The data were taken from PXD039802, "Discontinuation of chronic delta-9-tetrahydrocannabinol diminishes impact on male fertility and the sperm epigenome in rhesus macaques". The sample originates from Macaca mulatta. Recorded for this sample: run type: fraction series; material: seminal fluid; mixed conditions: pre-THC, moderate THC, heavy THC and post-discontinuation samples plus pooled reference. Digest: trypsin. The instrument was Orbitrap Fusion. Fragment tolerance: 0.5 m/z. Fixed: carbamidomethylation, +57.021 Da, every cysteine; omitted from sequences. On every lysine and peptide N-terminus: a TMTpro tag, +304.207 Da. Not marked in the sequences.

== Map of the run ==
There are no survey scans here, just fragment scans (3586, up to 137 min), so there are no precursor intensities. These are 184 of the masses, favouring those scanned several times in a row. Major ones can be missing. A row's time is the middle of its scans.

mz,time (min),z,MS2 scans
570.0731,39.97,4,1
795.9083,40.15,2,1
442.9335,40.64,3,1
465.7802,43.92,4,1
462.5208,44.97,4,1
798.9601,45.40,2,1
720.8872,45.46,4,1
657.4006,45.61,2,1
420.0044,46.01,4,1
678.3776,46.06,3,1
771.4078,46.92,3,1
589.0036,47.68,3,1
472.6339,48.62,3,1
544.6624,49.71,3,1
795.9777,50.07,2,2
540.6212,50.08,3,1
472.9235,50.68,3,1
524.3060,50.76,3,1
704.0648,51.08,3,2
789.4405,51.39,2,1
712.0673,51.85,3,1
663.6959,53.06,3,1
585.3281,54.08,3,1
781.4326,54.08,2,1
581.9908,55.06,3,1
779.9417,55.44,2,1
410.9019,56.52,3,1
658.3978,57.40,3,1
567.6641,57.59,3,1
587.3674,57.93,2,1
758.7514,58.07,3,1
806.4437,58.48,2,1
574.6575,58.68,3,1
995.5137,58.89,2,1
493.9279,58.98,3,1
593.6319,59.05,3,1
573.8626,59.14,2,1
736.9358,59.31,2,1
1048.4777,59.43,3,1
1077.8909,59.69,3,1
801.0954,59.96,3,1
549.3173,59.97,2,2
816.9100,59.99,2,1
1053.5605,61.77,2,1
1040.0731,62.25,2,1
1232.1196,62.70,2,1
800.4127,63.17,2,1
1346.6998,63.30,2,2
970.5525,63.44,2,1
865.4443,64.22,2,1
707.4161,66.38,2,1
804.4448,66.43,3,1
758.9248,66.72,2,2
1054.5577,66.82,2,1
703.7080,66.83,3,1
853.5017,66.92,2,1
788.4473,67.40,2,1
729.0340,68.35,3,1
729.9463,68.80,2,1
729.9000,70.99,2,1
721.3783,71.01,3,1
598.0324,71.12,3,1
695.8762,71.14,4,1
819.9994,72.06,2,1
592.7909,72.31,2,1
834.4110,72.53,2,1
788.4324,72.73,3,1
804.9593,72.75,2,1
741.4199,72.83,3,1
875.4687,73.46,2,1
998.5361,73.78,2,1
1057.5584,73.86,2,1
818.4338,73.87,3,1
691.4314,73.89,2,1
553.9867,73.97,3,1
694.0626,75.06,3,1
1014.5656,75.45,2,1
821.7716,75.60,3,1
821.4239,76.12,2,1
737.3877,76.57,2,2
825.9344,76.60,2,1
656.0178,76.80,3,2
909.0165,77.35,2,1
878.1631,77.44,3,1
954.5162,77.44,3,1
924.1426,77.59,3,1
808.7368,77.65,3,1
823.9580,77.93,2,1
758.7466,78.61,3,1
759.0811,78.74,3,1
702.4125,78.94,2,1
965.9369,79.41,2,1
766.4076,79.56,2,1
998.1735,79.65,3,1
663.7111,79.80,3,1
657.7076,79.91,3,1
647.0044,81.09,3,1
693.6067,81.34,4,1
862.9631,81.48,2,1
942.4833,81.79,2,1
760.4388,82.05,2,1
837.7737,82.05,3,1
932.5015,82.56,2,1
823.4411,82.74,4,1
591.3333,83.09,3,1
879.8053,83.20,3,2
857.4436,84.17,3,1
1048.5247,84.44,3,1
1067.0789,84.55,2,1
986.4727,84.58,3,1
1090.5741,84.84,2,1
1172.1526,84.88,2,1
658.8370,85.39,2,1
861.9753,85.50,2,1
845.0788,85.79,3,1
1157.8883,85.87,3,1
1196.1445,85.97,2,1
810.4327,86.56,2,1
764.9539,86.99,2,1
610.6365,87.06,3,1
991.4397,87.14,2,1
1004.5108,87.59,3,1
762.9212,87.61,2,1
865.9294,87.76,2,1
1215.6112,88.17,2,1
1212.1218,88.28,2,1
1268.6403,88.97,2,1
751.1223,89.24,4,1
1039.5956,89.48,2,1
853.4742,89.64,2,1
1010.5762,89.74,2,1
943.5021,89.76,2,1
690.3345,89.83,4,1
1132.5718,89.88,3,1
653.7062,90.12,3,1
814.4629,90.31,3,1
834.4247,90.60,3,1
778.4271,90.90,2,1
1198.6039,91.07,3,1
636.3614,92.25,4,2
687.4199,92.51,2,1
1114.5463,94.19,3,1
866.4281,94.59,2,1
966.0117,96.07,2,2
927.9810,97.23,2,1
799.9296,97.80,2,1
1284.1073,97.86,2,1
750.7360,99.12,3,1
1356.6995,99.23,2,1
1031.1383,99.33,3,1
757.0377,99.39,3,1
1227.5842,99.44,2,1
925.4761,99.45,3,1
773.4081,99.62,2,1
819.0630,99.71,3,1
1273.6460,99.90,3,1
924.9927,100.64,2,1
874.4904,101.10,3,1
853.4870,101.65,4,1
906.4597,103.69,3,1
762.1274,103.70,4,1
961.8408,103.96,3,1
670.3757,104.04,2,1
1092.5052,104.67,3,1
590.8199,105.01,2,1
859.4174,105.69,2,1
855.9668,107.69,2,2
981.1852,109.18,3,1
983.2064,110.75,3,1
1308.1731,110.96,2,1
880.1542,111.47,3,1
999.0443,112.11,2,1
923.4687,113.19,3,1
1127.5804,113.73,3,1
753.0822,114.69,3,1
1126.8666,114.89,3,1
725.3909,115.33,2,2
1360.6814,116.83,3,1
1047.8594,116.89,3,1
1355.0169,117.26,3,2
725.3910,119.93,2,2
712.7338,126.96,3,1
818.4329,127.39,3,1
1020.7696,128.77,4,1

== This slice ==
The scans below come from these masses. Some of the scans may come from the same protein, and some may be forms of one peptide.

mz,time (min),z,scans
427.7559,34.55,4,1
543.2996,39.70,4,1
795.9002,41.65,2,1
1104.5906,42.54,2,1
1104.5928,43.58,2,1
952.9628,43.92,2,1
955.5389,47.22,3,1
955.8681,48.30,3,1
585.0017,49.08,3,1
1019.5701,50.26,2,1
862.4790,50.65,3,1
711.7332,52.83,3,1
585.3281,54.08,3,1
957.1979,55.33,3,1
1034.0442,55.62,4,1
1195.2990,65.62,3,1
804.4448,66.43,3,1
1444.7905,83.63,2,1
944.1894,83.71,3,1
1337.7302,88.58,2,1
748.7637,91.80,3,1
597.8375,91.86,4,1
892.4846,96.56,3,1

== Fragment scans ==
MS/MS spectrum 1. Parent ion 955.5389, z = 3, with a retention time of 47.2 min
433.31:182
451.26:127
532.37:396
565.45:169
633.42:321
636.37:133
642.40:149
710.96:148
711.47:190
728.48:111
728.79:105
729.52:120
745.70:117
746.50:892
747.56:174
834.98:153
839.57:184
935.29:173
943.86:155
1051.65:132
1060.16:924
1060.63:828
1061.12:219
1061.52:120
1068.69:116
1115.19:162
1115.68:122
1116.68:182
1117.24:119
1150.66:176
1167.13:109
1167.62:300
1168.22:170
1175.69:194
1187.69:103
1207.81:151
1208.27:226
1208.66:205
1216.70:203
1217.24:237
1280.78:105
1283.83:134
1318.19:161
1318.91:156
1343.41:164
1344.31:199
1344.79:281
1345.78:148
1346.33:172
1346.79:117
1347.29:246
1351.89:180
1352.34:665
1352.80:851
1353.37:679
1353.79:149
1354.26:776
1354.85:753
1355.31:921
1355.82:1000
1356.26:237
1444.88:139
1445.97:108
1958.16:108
Ion assignments: 451.26: y(1), 565.45: y(2), 636.37: y(3), 1068.69: y(4), 1283.83: y(6), 642.40: y(6) 2+, 710.96: y(7) 2+, 839.57: y(9) 2+, 1060.16: y(13) 2+, 1116.68: y(14) 2+, 1167.62: y(15) 2+, 1216.70: y(16) 2+, 433.31: b(1), 532.37: b(2), 633.42: b(3), 746.50: b(4), 1187.69: b(8), 1444.88: b(10), 834.98: b(12) 2+, 1115.19: b(14) 2+, 1150.66: b(15) 2+, 728.48: b(4)-H2O, 729.52: b(4)-NH3, 1207.81: b(16) 2+ or y(16)-H2O 2+, 747.56: b(4) 13C, 1445.97: b(10) 13C
Proposed peptides: {"QVTIPSQEQEHSQKANK": "very high, 99%"}

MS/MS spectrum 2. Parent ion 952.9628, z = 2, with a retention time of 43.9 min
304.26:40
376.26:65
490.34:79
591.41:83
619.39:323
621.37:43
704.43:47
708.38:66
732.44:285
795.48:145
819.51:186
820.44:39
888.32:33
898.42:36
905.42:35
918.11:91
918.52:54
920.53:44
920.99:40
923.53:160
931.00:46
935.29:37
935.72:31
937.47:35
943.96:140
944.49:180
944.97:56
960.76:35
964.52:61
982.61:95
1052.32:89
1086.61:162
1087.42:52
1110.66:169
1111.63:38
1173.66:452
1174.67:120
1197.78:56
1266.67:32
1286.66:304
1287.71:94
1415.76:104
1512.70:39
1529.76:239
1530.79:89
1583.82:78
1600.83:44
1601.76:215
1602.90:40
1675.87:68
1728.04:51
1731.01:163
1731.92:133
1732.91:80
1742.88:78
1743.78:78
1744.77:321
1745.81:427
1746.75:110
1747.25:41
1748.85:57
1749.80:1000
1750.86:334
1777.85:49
Ion assignments: 304.26: y(2), 621.37: y(5), 708.38: y(6), 795.48: y(7), 923.53: y(8), 1086.61: y(9), 1173.66: y(10), 1286.66: y(11), 1415.76: y(12), 1529.76: y(13), 376.26: b(1), 490.34: b(2), 619.39: b(3), 732.44: b(4), 819.51: b(5), 982.61: b(6), 1110.66: b(7), 1197.78: b(8), 1601.76: b(12), 1731.01: b(13), 905.42: y(8)-H2O, 1512.70: y(13)-NH3, 964.52: b(6)-H2O, 1266.67: b(9)-H2O, 1583.82: b(12)-H2O, 591.41: a(3), 704.43: a(4), 943.96: precursor-H2O 2+, 820.44: b(5) 13C, 1087.42: y(9) 13C, 1111.63: b(7) 13C, 1174.67: y(10) 13C, 1287.71: y(11) 13C, 1530.79: y(13) 13C, 1602.90: b(12) 13C, 1731.92: b(13) 13C
Proposed peptides: {"ANEISYQSSSTEER": "very high, 99%"}

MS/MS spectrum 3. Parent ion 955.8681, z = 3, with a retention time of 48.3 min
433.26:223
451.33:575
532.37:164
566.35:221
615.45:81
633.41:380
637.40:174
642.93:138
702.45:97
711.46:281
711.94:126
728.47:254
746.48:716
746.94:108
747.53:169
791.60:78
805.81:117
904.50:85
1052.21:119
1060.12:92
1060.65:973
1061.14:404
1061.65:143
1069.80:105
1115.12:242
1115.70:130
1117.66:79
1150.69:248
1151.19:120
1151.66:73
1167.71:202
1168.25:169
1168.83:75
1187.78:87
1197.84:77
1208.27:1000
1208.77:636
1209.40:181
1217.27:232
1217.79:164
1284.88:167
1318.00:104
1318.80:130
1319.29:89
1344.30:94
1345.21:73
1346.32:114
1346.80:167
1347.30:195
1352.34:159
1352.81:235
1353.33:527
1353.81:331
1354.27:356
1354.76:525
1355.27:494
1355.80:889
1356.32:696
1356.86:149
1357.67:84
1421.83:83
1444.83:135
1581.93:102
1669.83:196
Relative to scan 1, this peptide measures about 0.99 Da heavier. Shared peaks include that scan's b(8), b(10), b(14) 2+, b(15) 2+, y(1), y(7) 2+, y(13) 2+ and y(15) 2+.
Ion assignments: 451.33: y(1), 566.35: y(2), 637.40: y(3), 1069.80: y(4), 1197.84: y(5), 1284.88: y(6), 642.93: y(6) 2+, 1421.83: y(7), 711.46: y(7) 2+, 904.50: y(10) 2+, 1060.65: y(13) 2+, 1167.71: y(15) 2+, 1217.27: y(16) 2+, 433.26: b(1), 532.37: b(2), 633.41: b(3), 746.48: b(4), 1187.78: b(8), 1444.83: b(10), 1581.93: b(11), 791.60: b(11) 2+, 1115.12: b(14) 2+, 1150.69: b(15) 2+, 1208.27: b(16) 2+, 615.45: b(3)-H2O, 728.47: b(4)-H2O, 805.81: b(16) 3+ or y(16)-H2O 3+
Proposed peptides: {"QVTIPSQEQEHSQKAN(deam)K": "very high, 99%"}

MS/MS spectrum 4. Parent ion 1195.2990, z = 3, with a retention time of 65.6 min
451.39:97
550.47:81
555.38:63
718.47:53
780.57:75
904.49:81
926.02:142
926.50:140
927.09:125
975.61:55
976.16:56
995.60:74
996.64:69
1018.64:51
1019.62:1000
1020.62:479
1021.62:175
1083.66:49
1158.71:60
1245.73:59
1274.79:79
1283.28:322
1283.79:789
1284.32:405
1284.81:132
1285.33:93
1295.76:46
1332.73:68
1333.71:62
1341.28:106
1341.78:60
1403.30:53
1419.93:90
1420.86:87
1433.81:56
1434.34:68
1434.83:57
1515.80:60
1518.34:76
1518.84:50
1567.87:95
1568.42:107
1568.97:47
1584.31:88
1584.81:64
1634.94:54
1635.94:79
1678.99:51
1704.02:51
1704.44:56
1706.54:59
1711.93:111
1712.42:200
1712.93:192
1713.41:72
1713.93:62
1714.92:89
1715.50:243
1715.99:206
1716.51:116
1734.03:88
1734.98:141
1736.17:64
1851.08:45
Ion assignments: 451.39: y(1), 550.47: y(2), 780.57: y(4), 995.60: y(6), 1245.73: y(8), 1332.73: y(9), 1419.93: y(10), 1634.94: y(12), 1734.03: y(13), 1283.28: y(18) 2+, 1433.81: y(21) 2+, 555.38: b(2), 718.47: b(3), 904.49: b(5), 1019.62: b(6), 1851.08: b(11), 926.02: b(11) 2+, 975.61: b(12) 2+, 1715.99: y(13)-H2O, 1020.62: b(6) 13C, 1333.71: y(9) 13C, 1420.86: y(10) 13C
Proposed peptides: {"LHYGEN(deam)GVQKDVSQSSSYSQTEVK": "high, 95%"}

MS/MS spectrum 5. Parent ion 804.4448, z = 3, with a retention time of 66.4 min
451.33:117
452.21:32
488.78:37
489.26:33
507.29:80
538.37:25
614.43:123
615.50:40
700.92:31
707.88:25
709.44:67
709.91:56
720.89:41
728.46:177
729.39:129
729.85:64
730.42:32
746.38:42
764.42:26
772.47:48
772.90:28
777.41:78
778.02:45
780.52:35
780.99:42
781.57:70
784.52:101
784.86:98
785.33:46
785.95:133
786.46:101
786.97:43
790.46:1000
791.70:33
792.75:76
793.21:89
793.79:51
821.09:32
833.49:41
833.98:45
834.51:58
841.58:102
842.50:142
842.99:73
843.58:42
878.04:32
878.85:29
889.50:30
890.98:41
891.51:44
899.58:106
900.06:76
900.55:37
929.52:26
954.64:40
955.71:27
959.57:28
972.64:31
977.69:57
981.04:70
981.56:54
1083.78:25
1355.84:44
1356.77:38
Ion assignments: 451.33: y(1), 614.43: y(2), 728.46: y(3), 841.58: y(4), 954.64: y(5), 1083.78: y(6), 1355.84: y(9), 785.95: b(11) 2+, 842.50: b(12) 2+, 899.58: b(13) 2+, 981.04: b(14) 2+, 452.21: y(1) 13C, 615.50: y(2) 13C, 955.71: y(5) 13C, 1356.77: y(9) 13C
Proposed peptides: {"SEQ(deam)HLRGSQELLNYK": "very low, 30%", "SEQHLRGSQ(deam)ELLNYK": "very low, 25%", "SEQHLR(cit)GSQELLNYK": "very low, 25%"}
The doubt is over which residue is modified.

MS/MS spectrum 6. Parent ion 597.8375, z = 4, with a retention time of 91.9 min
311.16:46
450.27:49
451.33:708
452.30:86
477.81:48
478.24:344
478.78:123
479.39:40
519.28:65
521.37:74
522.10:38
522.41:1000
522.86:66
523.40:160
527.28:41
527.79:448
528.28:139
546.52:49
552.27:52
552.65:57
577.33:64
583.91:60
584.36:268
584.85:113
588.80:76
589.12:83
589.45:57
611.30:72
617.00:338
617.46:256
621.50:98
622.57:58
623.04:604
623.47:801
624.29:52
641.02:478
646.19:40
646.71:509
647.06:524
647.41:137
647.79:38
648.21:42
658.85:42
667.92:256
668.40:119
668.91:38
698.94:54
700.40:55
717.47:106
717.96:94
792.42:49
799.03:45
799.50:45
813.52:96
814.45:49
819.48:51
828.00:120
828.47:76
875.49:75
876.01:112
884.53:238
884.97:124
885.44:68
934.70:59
Ion assignments: 451.33: y(1), 522.41: y(2), 621.50: y(3), 667.92: y(9) 2+, 799.03: y(11) 2+, 577.33: b(3), 792.42: b(5), 584.36: b(8) 2+, 828.00: b(12) 2+, 884.53: b(13) 2+, 717.47: y(10) 2+ or y(4)-NH3, 452.30: y(1) 13C
Proposed peptides: {"GSQTNYVLQTEELVAK": "very high, 99%"}

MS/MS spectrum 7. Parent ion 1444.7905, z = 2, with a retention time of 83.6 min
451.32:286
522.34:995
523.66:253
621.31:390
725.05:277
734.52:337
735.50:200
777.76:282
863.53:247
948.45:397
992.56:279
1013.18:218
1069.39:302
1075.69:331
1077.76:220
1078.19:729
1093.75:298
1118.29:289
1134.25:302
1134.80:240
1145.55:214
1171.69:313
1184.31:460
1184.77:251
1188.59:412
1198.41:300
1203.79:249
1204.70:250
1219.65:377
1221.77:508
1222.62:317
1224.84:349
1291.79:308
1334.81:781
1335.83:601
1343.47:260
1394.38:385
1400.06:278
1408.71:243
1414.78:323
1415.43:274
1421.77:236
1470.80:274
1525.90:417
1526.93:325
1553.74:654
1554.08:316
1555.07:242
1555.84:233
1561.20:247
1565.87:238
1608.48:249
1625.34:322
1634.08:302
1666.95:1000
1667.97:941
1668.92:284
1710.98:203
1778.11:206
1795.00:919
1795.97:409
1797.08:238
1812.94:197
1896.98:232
Ion assignments: 451.32: y(1), 522.34: y(2), 621.31: y(3), 734.52: y(4), 863.53: y(5), 992.56: y(6), 1093.75: y(7), 1221.77: y(8), 1334.81: y(9), 1710.98: y(12), 948.45: b(7), 1291.79: b(10), 1553.74: b(12), 1666.95: b(13), 1795.00: b(14), 1013.18: b(16) 2+, 1077.76: b(17) 2+, 1134.25: b(18) 2+, 1075.69: y(7)-H2O, 1203.79: y(8)-H2O, 1204.70: y(8)-NH3, 735.50: y(4) 13C, 1222.62: y(8) 13C, 1335.83: y(9) 13C, 1667.97: b(13) 13C, 1795.97: b(14) 13C
Proposed peptides: {"GRTQGGSQTNYVLQTEELVAK isolated at M+1": "moderate, 65%", "GRTQGGSQ(deam)TNYVLQTEELVAK": "very low, 15%", "GRTQ(deam)GGSQTNYVLQTEELVAK": "very low, 5%", "GRTQGGSQTNYVLQ(deam)TEELVAK": "very low, 5%"}
A deamidated peptide is hard to tell from a heavier isotope of the unmodified one.

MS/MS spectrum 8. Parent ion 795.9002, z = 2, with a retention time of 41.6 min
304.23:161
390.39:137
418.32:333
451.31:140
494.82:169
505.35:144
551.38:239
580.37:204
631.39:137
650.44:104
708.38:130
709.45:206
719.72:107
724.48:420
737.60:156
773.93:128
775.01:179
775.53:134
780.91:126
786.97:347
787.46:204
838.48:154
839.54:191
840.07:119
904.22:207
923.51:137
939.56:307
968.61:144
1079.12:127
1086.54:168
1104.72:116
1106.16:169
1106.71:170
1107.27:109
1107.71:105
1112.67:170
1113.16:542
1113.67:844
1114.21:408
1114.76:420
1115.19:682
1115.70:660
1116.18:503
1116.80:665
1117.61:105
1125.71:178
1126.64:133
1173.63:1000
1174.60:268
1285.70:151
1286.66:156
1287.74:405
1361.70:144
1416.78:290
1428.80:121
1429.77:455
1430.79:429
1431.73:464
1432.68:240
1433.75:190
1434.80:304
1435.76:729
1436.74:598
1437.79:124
Relative to scan 2, the neutral mass is about 314.13 Da lighter. The peaks in common include scan 2's y(2), y(6), y(8), y(9) and y(10). Shifted by that mass: that scan's b(4) to 418.32 (b(1) here), b(5) to 505.35 (b(2) here), b(12) to 1287.74 (b(9) here), b(13) to 1416.78 (b(10) here).
Ion assignments: 304.23: y(2), 708.38: y(6), 923.51: y(8), 1086.54: y(9), 1173.63: y(10), 418.32: b(1), 505.35: b(2), 1287.74: b(9), 1416.78: b(10), 650.44: b(3)-H2O, 390.39: a(1), 786.97: precursor-H2O 2+, 1174.60: y(10) 13C
Proposed peptides: {"ISYQSSSTEER": "very high, 99%"}

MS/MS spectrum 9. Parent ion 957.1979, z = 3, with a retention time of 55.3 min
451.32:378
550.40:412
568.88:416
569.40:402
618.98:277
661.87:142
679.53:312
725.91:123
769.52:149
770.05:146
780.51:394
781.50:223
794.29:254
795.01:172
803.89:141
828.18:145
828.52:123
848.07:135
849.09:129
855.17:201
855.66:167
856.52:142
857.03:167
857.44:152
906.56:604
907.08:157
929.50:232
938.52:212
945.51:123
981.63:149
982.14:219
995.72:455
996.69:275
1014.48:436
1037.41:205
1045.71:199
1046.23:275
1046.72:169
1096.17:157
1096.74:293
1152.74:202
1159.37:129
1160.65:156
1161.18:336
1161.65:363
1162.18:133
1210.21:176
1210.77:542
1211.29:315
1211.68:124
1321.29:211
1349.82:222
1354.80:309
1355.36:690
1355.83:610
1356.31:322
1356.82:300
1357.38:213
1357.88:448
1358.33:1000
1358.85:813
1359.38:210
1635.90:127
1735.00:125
Compared with scan 4, this peptide measures about 714.30 Da lighter. Recurring here: scan 4's y(1), y(2), y(4) and y(6). Shifted by that mass, divided by the ion's charge: that scan's b(11) 2+ to 568.88 (b(5) 2+ here).
Ion assignments: 451.32: y(1), 550.40: y(2), 679.53: y(3), 780.51: y(4), 995.72: y(6), 568.88: b(5) 2+, 661.87: b(7) 2+, 725.91: b(8) 2+, 769.52: b(9) 2+, 981.63: b(13) 2+, 1045.71: b(14) 2+, 1096.17: b(15) 2+, 1160.65: b(16) 2+, 1210.21: b(17) 2+, 803.89: y(16) 3+ or b(10)-H2O 2+, 929.50: b(12)-NH3 2+ or b(12)-H2O 2+, 781.50: y(4) 13C, 996.69: y(6) 13C
Proposed peptides: {"GVQKDVSQSSSYSQTEVK": "very high, 99%"}

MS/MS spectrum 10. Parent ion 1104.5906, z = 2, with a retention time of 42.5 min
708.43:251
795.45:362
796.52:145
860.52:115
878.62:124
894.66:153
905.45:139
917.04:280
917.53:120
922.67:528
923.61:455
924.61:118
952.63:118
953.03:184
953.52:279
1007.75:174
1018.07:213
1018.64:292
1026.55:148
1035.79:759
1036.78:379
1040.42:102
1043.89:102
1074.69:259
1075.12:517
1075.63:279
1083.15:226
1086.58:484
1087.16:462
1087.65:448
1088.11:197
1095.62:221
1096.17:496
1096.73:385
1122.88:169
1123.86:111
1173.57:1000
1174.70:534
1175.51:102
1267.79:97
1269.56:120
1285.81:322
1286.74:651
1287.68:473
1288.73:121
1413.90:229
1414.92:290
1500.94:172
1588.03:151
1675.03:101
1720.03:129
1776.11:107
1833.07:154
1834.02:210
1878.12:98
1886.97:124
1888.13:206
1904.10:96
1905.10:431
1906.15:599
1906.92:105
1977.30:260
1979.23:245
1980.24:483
Relative to scan 8, the neutral mass is about 617.38 Da heavier. The peaks in common include scan 8's y(6), y(9) and y(10). Shifted by that mass: that scan's b(1) to 1035.79 (b(4) here), b(2) to 1122.88 (b(5) here), b(9) to 1905.10 (b(12) here).
Ion assignments: 708.43: y(6), 795.45: y(7), 1086.58: y(9), 1173.57: y(10), 1286.74: y(11), 1833.07: y(13), 917.04: y(13) 2+, 922.67: b(3), 1035.79: b(4), 1122.88: b(5), 1285.81: b(6), 1413.90: b(7), 1500.94: b(8), 1588.03: b(9), 1675.03: b(10), 1776.11: b(11), 1905.10: b(12), 905.45: y(8)-H2O, 1267.79: b(6)-H2O, 1888.13: b(12)-NH3, 894.66: a(3), 1007.75: a(4), 1095.62: precursor-H2O 2+, 796.52: y(7) 13C, 1036.78: b(4) 13C, 1123.86: b(5) 13C, 1174.70: y(10) 13C, 1287.68: y(11) 13C, 1834.02: y(13) 13C, 1906.15: b(12) 13C
Proposed peptides: {"ANKISYQSSSTEER": "very high, 99%"}

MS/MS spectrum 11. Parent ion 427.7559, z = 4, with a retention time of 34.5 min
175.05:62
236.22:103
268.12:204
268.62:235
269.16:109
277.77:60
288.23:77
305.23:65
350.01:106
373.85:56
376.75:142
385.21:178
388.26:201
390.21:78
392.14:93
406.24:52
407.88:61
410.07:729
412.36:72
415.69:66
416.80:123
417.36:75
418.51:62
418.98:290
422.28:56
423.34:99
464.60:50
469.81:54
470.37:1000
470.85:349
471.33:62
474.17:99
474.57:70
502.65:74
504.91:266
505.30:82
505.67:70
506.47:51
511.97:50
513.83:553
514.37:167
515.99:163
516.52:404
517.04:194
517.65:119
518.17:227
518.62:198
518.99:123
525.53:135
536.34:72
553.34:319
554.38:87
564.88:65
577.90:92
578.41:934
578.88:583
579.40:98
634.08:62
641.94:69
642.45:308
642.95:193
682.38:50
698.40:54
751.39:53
Ion assignments: 175.05: y(1), 288.23: y(2), 553.34: y(4), 682.38: y(5), 385.21: y(6) 2+, 406.24: b(1), 470.37: b(3) 2+, 513.83: b(4) 2+, 578.41: b(5) 2+, 642.45: b(6) 2+, 504.91: b(4)-H2O 2+, 423.34: precursor-H2O 4+, 554.38: y(4) 13C
Proposed peptides: {"TTKSEQHLR": "very high, 99%"}

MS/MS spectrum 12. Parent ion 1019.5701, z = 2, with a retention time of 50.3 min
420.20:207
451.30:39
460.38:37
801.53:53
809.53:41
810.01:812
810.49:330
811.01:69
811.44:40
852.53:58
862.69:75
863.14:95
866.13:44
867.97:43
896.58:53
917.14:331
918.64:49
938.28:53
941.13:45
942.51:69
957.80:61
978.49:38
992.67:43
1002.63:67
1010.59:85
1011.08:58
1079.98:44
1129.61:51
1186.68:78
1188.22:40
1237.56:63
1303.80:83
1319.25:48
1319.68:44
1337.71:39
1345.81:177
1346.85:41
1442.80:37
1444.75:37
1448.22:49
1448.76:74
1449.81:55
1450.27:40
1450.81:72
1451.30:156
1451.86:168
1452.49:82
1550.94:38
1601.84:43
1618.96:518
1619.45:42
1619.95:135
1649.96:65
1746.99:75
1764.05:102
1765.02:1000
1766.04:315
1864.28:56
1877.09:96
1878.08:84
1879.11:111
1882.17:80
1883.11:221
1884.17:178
Ion assignments: 992.67: y(8), 1129.61: y(9), 1186.68: y(10), 1618.96: y(11), 810.01: y(11) 2+, 420.20: b(1), 852.53: b(2), 1337.71: b(6), 1451.86: b(7), 1550.94: b(8), 1649.96: b(9), 1765.02: b(10), 1601.84: y(11)-NH3, 1746.99: b(10)-H2O, 1010.59: precursor-H2O 2+, 1766.04: b(10) 13C
Proposed peptides: {"N(deam)KGHYQNVVDVR": "very high, 99%"}

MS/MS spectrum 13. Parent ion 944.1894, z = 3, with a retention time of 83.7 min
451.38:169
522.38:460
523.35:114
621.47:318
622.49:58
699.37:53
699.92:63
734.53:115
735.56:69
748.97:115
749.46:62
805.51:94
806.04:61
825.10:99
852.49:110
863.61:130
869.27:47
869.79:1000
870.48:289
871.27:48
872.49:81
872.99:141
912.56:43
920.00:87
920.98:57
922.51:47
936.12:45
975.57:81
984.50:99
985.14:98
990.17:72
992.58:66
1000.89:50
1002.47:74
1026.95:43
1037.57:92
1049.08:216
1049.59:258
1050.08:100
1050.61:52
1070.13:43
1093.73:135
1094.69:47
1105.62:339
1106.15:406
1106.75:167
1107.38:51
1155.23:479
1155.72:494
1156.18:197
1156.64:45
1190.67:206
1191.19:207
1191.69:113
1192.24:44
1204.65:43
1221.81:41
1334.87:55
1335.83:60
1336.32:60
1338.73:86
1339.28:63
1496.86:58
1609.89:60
Relative to scan 6, this peptide measures about 442.23 Da heavier. The peaks in common include that scan's y(1), y(2) and y(3). Shifted by that mass, divided by the ion's charge: scan 6's b(8) 2+ to 805.51 (b(12) 2+ here), b(12) 2+ to 1049.08 (b(16) 2+ here), b(13) 2+ to 1105.62 (b(17) 2+ here).
Ion assignments: 451.38: y(1), 522.38: y(2), 621.47: y(3), 734.53: y(4), 863.61: y(5), 992.58: y(6), 1093.73: y(7), 1221.81: y(8), 1334.87: y(9), 699.37: b(10) 2+, 1496.86: b(11), 748.97: b(11) 2+, 1609.89: b(12), 805.51: b(12) 2+, 869.79: b(13) 2+, 920.00: b(14) 2+, 984.50: b(15) 2+, 1049.08: b(16) 2+, 1105.62: b(17) 2+, 1155.23: b(18) 2+, 1190.67: b(19) 2+, 1204.65: y(8)-NH3, 1002.47: b(7)-NH3, 975.57: y(6)-NH3 or b(15)-H2O 2+, 523.35: y(2) 13C, 622.49: y(3) 13C, 735.56: y(4) 13C, 1094.69: y(7) 13C
Proposed peptides: {"RTQGGSQTNYVLQTEELVAK": "very high, 99%"}

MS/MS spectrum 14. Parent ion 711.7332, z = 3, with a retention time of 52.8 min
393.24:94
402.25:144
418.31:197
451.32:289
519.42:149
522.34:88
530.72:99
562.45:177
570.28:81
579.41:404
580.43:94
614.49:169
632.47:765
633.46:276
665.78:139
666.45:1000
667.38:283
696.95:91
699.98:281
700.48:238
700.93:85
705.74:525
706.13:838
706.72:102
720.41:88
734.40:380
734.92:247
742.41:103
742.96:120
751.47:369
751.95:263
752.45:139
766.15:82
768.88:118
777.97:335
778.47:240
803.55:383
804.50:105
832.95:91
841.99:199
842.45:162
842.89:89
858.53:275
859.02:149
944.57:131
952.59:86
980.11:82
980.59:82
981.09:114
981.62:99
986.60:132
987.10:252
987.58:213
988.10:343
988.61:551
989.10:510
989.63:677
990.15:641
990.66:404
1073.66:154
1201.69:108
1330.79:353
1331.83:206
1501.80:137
Ion assignments: 451.32: y(1), 579.41: y(2), 666.45: y(3), 803.55: y(4), 402.25: y(4) 2+, 530.72: y(6) 2+, 1501.80: y(10), 751.47: y(10) 2+, 858.53: y(12) 2+, 418.31: b(1), 519.42: b(2), 632.47: b(3), 944.57: b(6), 1073.66: b(7), 1201.69: b(8), 1330.79: b(9), 665.78: b(9) 2+, 734.40: b(10) 2+, 777.97: b(11) 2+, 841.99: b(12) 2+, 742.41: y(10)-H2O 2+, 614.49: b(3)-H2O, 832.95: b(12)-H2O 2+, 706.13: precursor-H2O 3+, 580.43: y(2) 13C, 633.46: b(3) 13C, 667.38: y(3) 13C, 804.50: y(4) 13C, 1331.83: b(9) 13C
Proposed peptides: {"ITIPSQEQEHSQK": "very high, 99%"}

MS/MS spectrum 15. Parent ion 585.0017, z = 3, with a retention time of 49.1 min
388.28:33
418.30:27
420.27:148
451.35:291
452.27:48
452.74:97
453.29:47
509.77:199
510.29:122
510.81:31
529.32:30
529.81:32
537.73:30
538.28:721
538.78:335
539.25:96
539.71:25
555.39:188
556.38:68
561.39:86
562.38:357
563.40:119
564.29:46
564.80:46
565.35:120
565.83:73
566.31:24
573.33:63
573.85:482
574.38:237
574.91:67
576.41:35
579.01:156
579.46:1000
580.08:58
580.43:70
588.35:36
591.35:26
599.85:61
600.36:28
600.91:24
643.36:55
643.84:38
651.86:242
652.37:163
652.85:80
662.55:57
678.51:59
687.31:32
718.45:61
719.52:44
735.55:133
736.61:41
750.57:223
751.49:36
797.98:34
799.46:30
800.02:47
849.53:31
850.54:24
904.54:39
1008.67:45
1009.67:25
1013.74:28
Against scan 4, the neutral mass is about 1830.89 Da lighter. Shared peaks include that scan's b(2), b(5) and y(1).
Ion assignments: 451.35: y(1), 579.46: y(2), 678.51: y(3), 735.55: y(4), 849.53: y(5), 599.85: y(8) 2+, 418.30: b(1), 555.39: b(2), 904.54: b(5), 452.74: b(5) 2+, 538.28: b(7) 2+, 651.86: b(9) 2+, 561.39: y(2)-H2O, 562.38: y(2)-NH3, 452.27: y(1) 13C, 556.38: b(2) 13C, 563.40: y(2)-NH3 13C, 736.61: y(4) 13C
Proposed peptides: {"LHYGENGVQK": "very high, 99%"}

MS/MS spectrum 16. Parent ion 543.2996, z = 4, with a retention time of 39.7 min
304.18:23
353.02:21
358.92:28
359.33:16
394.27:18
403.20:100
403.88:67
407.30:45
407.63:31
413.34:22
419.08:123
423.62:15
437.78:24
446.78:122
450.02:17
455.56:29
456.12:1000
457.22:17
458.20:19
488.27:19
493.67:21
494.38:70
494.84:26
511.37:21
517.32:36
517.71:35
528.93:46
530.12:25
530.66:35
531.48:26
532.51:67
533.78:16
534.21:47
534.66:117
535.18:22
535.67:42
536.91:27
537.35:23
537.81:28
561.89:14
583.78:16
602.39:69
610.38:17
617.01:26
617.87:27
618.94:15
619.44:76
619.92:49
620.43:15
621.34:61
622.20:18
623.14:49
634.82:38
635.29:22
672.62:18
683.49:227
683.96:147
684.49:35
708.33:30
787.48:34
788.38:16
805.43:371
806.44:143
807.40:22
Ion assignments: 304.18: y(2), 534.21: y(4), 621.34: y(5), 708.33: y(6), 805.43: y(7), 403.20: y(7) 2+, 683.49: b(6) 2+, 456.12: b(6) 3+, 622.20: y(5) 13C, 806.44: y(7) 13C
Proposed peptides: {"HKISYQPSSTEER": "very high, 99%"}

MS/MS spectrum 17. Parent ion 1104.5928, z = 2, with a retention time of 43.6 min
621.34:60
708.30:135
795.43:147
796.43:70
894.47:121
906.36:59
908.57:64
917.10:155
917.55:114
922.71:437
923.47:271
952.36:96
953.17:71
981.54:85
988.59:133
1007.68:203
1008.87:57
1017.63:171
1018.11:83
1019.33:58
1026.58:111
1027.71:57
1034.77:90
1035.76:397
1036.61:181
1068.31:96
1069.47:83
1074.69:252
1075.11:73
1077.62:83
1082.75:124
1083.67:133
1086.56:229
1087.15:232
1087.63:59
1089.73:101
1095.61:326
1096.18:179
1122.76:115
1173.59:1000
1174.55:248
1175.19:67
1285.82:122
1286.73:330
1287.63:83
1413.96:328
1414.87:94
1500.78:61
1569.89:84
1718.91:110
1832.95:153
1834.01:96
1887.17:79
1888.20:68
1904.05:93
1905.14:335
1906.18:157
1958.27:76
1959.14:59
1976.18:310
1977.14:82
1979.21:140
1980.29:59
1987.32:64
The same precursor as scan 10. Shared peaks include that scan's b(12), y(6), y(7), y(9), y(10), y(11), y(13) and y(13) 2+.
Ion assignments: 621.34: y(5), 708.30: y(6), 795.43: y(7), 923.47: y(8), 1086.56: y(9), 1173.59: y(10), 1286.73: y(11), 1718.91: y(12), 1832.95: y(13), 917.10: y(13) 2+, 922.71: b(3), 1035.76: b(4), 1122.76: b(5), 1285.82: b(6), 1413.96: b(7), 1905.14: b(12), 906.36: y(8)-NH3, 1569.89: b(9)-H2O, 1887.17: b(12)-H2O, 1007.68: a(4), 1017.63: b(13) 2+ or b(4)-H2O, 1095.61: precursor-H2O 2+, 796.43: y(7) 13C, 1036.61: b(4) 13C, 1174.55: y(10) 13C, 1287.63: y(11) 13C, 1414.87: b(7) 13C, 1834.01: y(13) 13C, 1906.18: b(12) 13C
Proposed peptides: {"ANKISYQSSSTEER": "very high, 99%"}

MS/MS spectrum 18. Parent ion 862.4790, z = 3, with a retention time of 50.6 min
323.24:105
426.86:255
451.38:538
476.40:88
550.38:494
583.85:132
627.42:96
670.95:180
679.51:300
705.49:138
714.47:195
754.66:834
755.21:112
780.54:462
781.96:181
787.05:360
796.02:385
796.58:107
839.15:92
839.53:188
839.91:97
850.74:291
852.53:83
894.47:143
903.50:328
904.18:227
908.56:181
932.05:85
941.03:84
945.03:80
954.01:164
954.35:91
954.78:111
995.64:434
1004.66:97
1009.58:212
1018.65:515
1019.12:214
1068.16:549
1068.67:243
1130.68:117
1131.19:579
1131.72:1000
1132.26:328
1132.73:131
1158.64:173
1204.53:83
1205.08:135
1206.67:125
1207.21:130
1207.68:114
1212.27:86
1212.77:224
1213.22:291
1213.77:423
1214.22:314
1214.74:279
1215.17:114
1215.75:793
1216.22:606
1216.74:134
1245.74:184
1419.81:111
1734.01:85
Against scan 9, the neutral mass is about 284.16 Da lighter. The peaks in common include scan 9's y(1), y(2), y(3), y(4) and y(6). Shifted by that mass, divided by the ion's charge: scan 9's b(5) 2+ to 426.86 (b(2) 2+ here), b(8) 2+ to 583.85 (b(5) 2+ here), b(9) 2+ to 627.42 (b(6) 2+ here), b(13) 2+ to 839.53 (b(10) 2+ here), b(14) 2+ to 903.50 (b(11) 2+ here).
Ion assignments: 451.38: y(1), 550.38: y(2), 679.51: y(3), 780.54: y(4), 908.56: y(5), 995.64: y(6), 1158.64: y(7), 1245.74: y(8), 1419.81: y(10), 1734.01: y(13), 852.53: b(2), 426.86: b(2) 2+, 476.40: b(3) 2+, 583.85: b(5) 2+, 627.42: b(6) 2+, 670.95: b(7) 2+, 714.47: b(8) 2+, 796.02: b(9) 2+, 839.53: b(10) 2+, 903.50: b(11) 2+, 954.01: b(12) 2+, 1018.65: b(13) 2+, 1068.16: b(14) 2+, 705.49: b(8)-H2O 2+, 787.05: b(9)-H2O 2+, 894.47: b(11)-H2O 2+, 945.03: b(12)-H2O 2+, 1009.58: b(13)-H2O 2+
Proposed peptides: {"KDVSQSSSYSQTEVK": "very high, 99%"}

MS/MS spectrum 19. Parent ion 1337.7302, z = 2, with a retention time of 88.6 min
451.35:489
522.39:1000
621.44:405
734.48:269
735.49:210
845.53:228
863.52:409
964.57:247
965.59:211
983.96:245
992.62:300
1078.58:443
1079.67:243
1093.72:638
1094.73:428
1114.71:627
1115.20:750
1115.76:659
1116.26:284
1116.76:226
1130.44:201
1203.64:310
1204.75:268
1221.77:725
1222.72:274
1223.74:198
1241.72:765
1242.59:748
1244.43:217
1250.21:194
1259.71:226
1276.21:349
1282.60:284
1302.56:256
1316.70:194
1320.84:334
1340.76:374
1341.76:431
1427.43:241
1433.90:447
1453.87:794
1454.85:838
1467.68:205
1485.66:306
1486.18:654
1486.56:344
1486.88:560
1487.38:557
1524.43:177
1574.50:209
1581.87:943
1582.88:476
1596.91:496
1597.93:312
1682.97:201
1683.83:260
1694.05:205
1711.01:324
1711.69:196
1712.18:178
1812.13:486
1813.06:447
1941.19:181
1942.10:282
Against scan 13, this peptide measures about 156.10 Da lighter. Shared peaks include that scan's y(1), y(2), y(3), y(4), y(6), y(7) and y(8). Shifted by that mass: that scan's b(11) to 1340.76 (b(10) here), b(12) to 1453.87 (b(11) here).
Ion assignments: 451.35: y(1), 522.39: y(2), 621.44: y(3), 734.48: y(4), 992.62: y(6), 1093.72: y(7), 1221.77: y(8), 1433.90: y(10), 1596.91: y(11), 1711.01: y(12), 1812.13: y(13), 735.49: b(5), 964.57: b(7), 1078.58: b(8), 1241.72: b(9), 1340.76: b(10), 1453.87: b(11), 1581.87: b(12), 1682.97: b(13), 1694.05: y(12)-NH3, 845.53: b(6)-H2O, 863.52: b(6) or y(5), 1079.67: b(8) 13C, 1094.73: y(7) 13C, 1222.72: y(8) 13C, 1242.59: b(9) 13C, 1454.85: b(11) 13C, 1582.88: b(12) 13C, 1597.93: y(11) 13C, 1683.83: b(13) 13C, 1813.06: y(13) 13C
Proposed peptides: {"TQGGSQTNYVLQTEELVAK": "very high, 99%"}

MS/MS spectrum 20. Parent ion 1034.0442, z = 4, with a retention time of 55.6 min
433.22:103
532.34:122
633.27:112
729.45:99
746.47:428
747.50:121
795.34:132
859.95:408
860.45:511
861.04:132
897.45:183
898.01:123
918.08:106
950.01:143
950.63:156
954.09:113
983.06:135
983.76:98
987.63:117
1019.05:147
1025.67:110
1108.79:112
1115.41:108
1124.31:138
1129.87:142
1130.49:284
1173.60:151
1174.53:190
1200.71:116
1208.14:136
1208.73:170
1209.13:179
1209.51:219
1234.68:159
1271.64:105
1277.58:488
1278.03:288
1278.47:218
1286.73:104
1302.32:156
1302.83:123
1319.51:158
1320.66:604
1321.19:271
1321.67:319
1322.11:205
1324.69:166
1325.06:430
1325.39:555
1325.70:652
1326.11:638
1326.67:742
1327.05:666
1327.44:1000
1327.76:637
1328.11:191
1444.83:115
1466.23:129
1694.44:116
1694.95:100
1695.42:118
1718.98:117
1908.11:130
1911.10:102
Against scan 3, this peptide measures about 1267.57 Da heavier. Recurring here: scan 3's b(2), b(3), b(4), b(10), b(14) 2+ and b(16) 2+. Shifted by that mass, divided by the ion's charge: that scan's y(1) to 1718.98 (y(12) here), y(13) 2+ to 1694.44 (y(24) 2+ here).
Ion assignments: 795.34: y(7), 1173.60: y(10), 1286.73: y(11), 1718.98: y(12), 859.95: y(12) 2+, 897.45: y(18) 3+, 983.06: y(20) 3+, 1694.44: y(24) 2+, 532.34: b(2), 633.27: b(3), 746.47: b(4), 1444.83: b(10), 1115.41: b(14) 2+, 1208.14: b(16) 2+, 950.01: b(17) 3+, 987.63: b(18) 3+, 1277.58: b(26) 3+, 1320.66: b(27) 3+, 729.45: b(4)-NH3, 433.22: y(3) or b(1), 1234.68: y(27) 3+ or b(25) 3+, 747.50: b(4) 13C
Proposed peptides: {"QVTIPSQEQEHSQKAN(deam)KISYQSSSTEER": "high, 85%", "QVTIPSQEQEHSQ(deam)KANKISYQSSSTEER": "very low, 5%"}
The doubt is over which residue is modified.

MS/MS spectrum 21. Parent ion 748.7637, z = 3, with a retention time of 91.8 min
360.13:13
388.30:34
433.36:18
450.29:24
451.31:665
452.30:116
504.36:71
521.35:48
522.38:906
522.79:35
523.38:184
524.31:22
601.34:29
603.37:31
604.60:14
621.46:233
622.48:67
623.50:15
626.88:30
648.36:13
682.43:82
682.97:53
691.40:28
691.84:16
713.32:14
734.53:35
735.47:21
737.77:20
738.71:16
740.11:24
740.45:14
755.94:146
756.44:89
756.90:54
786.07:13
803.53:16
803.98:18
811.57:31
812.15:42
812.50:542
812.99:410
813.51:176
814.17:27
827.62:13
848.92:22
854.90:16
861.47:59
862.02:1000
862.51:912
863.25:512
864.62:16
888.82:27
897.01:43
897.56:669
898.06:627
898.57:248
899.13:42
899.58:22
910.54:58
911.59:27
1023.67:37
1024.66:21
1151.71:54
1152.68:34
Compared with scan 6, the neutral mass is about 144.05 Da lighter. Recurring here: that scan's y(1), y(2) and y(3). Shifted by that mass, divided by the ion's charge: scan 6's b(5) to 648.36 (b(3) here), b(12) 2+ to 755.94 (b(10) 2+ here), b(13) 2+ to 812.50 (b(11) 2+ here).
Ion assignments: 451.31: y(1), 522.38: y(2), 621.46: y(3), 734.53: y(4), 648.36: b(3), 811.57: b(4), 910.54: b(5), 1023.67: b(6), 1151.71: b(7), 626.88: b(8) 2+, 691.40: b(9) 2+, 755.94: b(10) 2+, 812.50: b(11) 2+, 862.02: b(12) 2+, 897.56: b(13) 2+, 504.36: y(2)-H2O, 682.43: b(9)-H2O 2+, 452.30: y(1) 13C, 622.48: y(3) 13C, 735.47: y(4) 13C, 911.59: b(5) 13C, 1024.66: b(6) 13C, 1152.68: b(7) 13C
Proposed peptides: {"QTNYVLQTEELVAK": "very high, 99%"}

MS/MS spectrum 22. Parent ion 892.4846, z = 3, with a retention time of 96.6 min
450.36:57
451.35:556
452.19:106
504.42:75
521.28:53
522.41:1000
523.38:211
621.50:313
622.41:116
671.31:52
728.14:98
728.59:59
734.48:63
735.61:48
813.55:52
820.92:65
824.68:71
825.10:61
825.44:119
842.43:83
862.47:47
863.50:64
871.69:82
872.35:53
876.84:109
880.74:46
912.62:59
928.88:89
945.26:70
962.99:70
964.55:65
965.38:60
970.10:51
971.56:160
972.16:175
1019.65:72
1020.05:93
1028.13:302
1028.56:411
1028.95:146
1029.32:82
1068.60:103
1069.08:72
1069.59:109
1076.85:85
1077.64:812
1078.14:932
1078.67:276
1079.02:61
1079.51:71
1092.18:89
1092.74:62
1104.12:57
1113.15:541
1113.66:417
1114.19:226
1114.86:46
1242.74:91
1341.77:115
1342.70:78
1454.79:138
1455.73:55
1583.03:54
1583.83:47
Compared with scan 19, the neutral mass is about 0.99 Da heavier. The peaks in common include scan 19's b(7), y(1), y(2), y(3) and y(4).
Ion assignments: 451.35: y(1), 522.41: y(2), 621.50: y(3), 734.48: y(4), 964.55: b(7), 1242.74: b(9), 1341.77: b(10), 671.31: b(10) 2+, 1454.79: b(11), 728.14: b(11) 2+, 842.43: b(13) 2+, 1028.13: b(16) 2+, 1077.64: b(17) 2+, 1113.15: b(18) 2+, 504.42: y(2)-H2O, 1068.60: b(17)-H2O 2+, 1104.12: b(18)-H2O 2+, 452.19: y(1) 13C, 523.38: y(2) 13C, 622.41: y(3) 13C, 1342.70: b(10) 13C, 1455.73: b(11) 13C
Proposed peptides: {"TQGGSQTN(deam)YVLQTEELVAK": "moderate, 65%", "TQGGSQ(deam)TNYVLQTEELVAK": "very low, 20%", "TQ(deam)GGSQTNYVLQTEELVAK": "very low, 10%"}
The doubt is over which residue is modified.

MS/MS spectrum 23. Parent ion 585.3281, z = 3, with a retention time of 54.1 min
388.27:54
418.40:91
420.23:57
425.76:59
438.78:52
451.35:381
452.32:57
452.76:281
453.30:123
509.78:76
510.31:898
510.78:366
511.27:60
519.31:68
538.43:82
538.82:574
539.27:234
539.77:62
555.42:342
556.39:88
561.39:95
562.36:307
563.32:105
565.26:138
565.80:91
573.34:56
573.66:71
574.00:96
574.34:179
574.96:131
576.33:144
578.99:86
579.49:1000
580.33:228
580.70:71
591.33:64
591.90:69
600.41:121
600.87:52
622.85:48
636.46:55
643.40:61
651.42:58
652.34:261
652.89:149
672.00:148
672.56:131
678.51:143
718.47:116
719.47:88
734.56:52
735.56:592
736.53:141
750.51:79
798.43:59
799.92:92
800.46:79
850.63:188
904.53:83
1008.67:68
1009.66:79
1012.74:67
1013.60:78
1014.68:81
Relative to scan 15, the neutral mass is about 0.98 Da heavier. Shared peaks include that scan's b(1), b(2), b(5), b(5) 2+, b(9) 2+, y(1), y(3) and y(4).
Ion assignments: 451.35: y(1), 678.51: y(3), 735.56: y(4), 850.63: y(5), 425.76: y(5) 2+, 600.41: y(8) 2+, 418.40: b(1), 555.42: b(2), 718.47: b(3), 388.27: b(4) 2+, 904.53: b(5), 452.76: b(5) 2+, 510.31: b(6) 2+, 538.82: b(7) 2+, 652.34: b(9) 2+, 561.39: y(2)-H2O, 562.36: y(2)-NH3, 643.40: b(9)-H2O 2+, 452.32: y(1) 13C, 556.39: b(2) 13C, 563.32: y(2)-NH3 13C, 736.53: y(4) 13C
Proposed peptides: {"LHYGEN(deam)GVQK": "high, 95%"}

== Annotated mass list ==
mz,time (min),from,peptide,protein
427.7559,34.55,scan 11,TTKSEQHLR,Semenogelin II (A0A5F8AN13)
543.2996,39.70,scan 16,HKISYQPSSTEER,Semenogelin II (A0A5F8AN13)
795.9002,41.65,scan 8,ISYQSSSTEER,Semenogelin II (A0A5F8AN13)
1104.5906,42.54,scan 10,ANKISYQSSSTEER,Semenogelin II (A0A5F8AN13)
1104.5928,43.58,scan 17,ANKISYQSSSTEER,Semenogelin II (A0A5F8AN13)
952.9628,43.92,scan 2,ANEISYQSSSTEER,Semenogelin II (A0A5F8AN13)
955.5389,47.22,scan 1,QVTIPSQEQEHSQKANK,Semenogelin II (A0A5F8AN13)
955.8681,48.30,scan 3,QVTIPSQEQEHSQKAN(deam)K,Semenogelin II (A0A5F8AN13)
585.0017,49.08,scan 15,LHYGENGVQK,Semenogelin II (A0A5F8AN13)
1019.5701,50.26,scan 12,N(deam)KGHYQNVVDVR,Semenogelin II (A0A5F8AN13)
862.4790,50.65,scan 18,KDVSQSSSYSQTEVK,Semenogelin II (A0A5F8AN13)
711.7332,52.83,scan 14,ITIPSQEQEHSQK,Semenogelin II (A0A5F8AN13)
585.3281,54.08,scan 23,LHYGEN(deam)GVQK,Semenogelin II (A0A5F8AN13)
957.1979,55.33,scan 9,GVQKDVSQSSSYSQTEVK,Semenogelin II (A0A5F8AN13)
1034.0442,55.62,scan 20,QVTIPSQEQEHSQKAN(deam)KISYQSSSTEER (site uncertain),Semenogelin II (A0A5F8AN13)
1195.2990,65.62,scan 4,LHYGEN(deam)GVQKDVSQSSSYSQTEVK,Semenogelin II (A0A5F8AN13)
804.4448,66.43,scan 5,SEQ(deam)HLRGSQELLNYK (site uncertain),Semenogelin II (A0A5F8AN13)
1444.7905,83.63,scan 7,GRTQGGSQTNYVLQTEELVAK isolated at M+1 (uncertain),Semenogelin II (A0A5F8AN13)
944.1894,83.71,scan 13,RTQGGSQTNYVLQTEELVAK,Semenogelin II (A0A5F8AN13)
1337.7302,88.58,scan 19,TQGGSQTNYVLQTEELVAK,Semenogelin II (A0A5F8AN13)
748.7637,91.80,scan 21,QTNYVLQTEELVAK,Semenogelin II (A0A5F8AN13)
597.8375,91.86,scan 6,GSQTNYVLQTEELVAK,Semenogelin II (A0A5F8AN13)
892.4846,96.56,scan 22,TQGGSQTN(deam)YVLQTEELVAK (site uncertain),Semenogelin II (A0A5F8AN13)

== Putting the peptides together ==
- Scans 1, 2, 3, 4, 5, 6, 7, 8, 9, 10, 11, 12, 13, 14, 15, 16, 17, 18, 19, 20, 21, 22 and 23: 19 peptides of Semenogelin II (A0A5F8AN13). These scans cover residues 87-104, 178-198, 210-221, 278-290, 292-315, 324-350 and 383-410 of its 756 residues.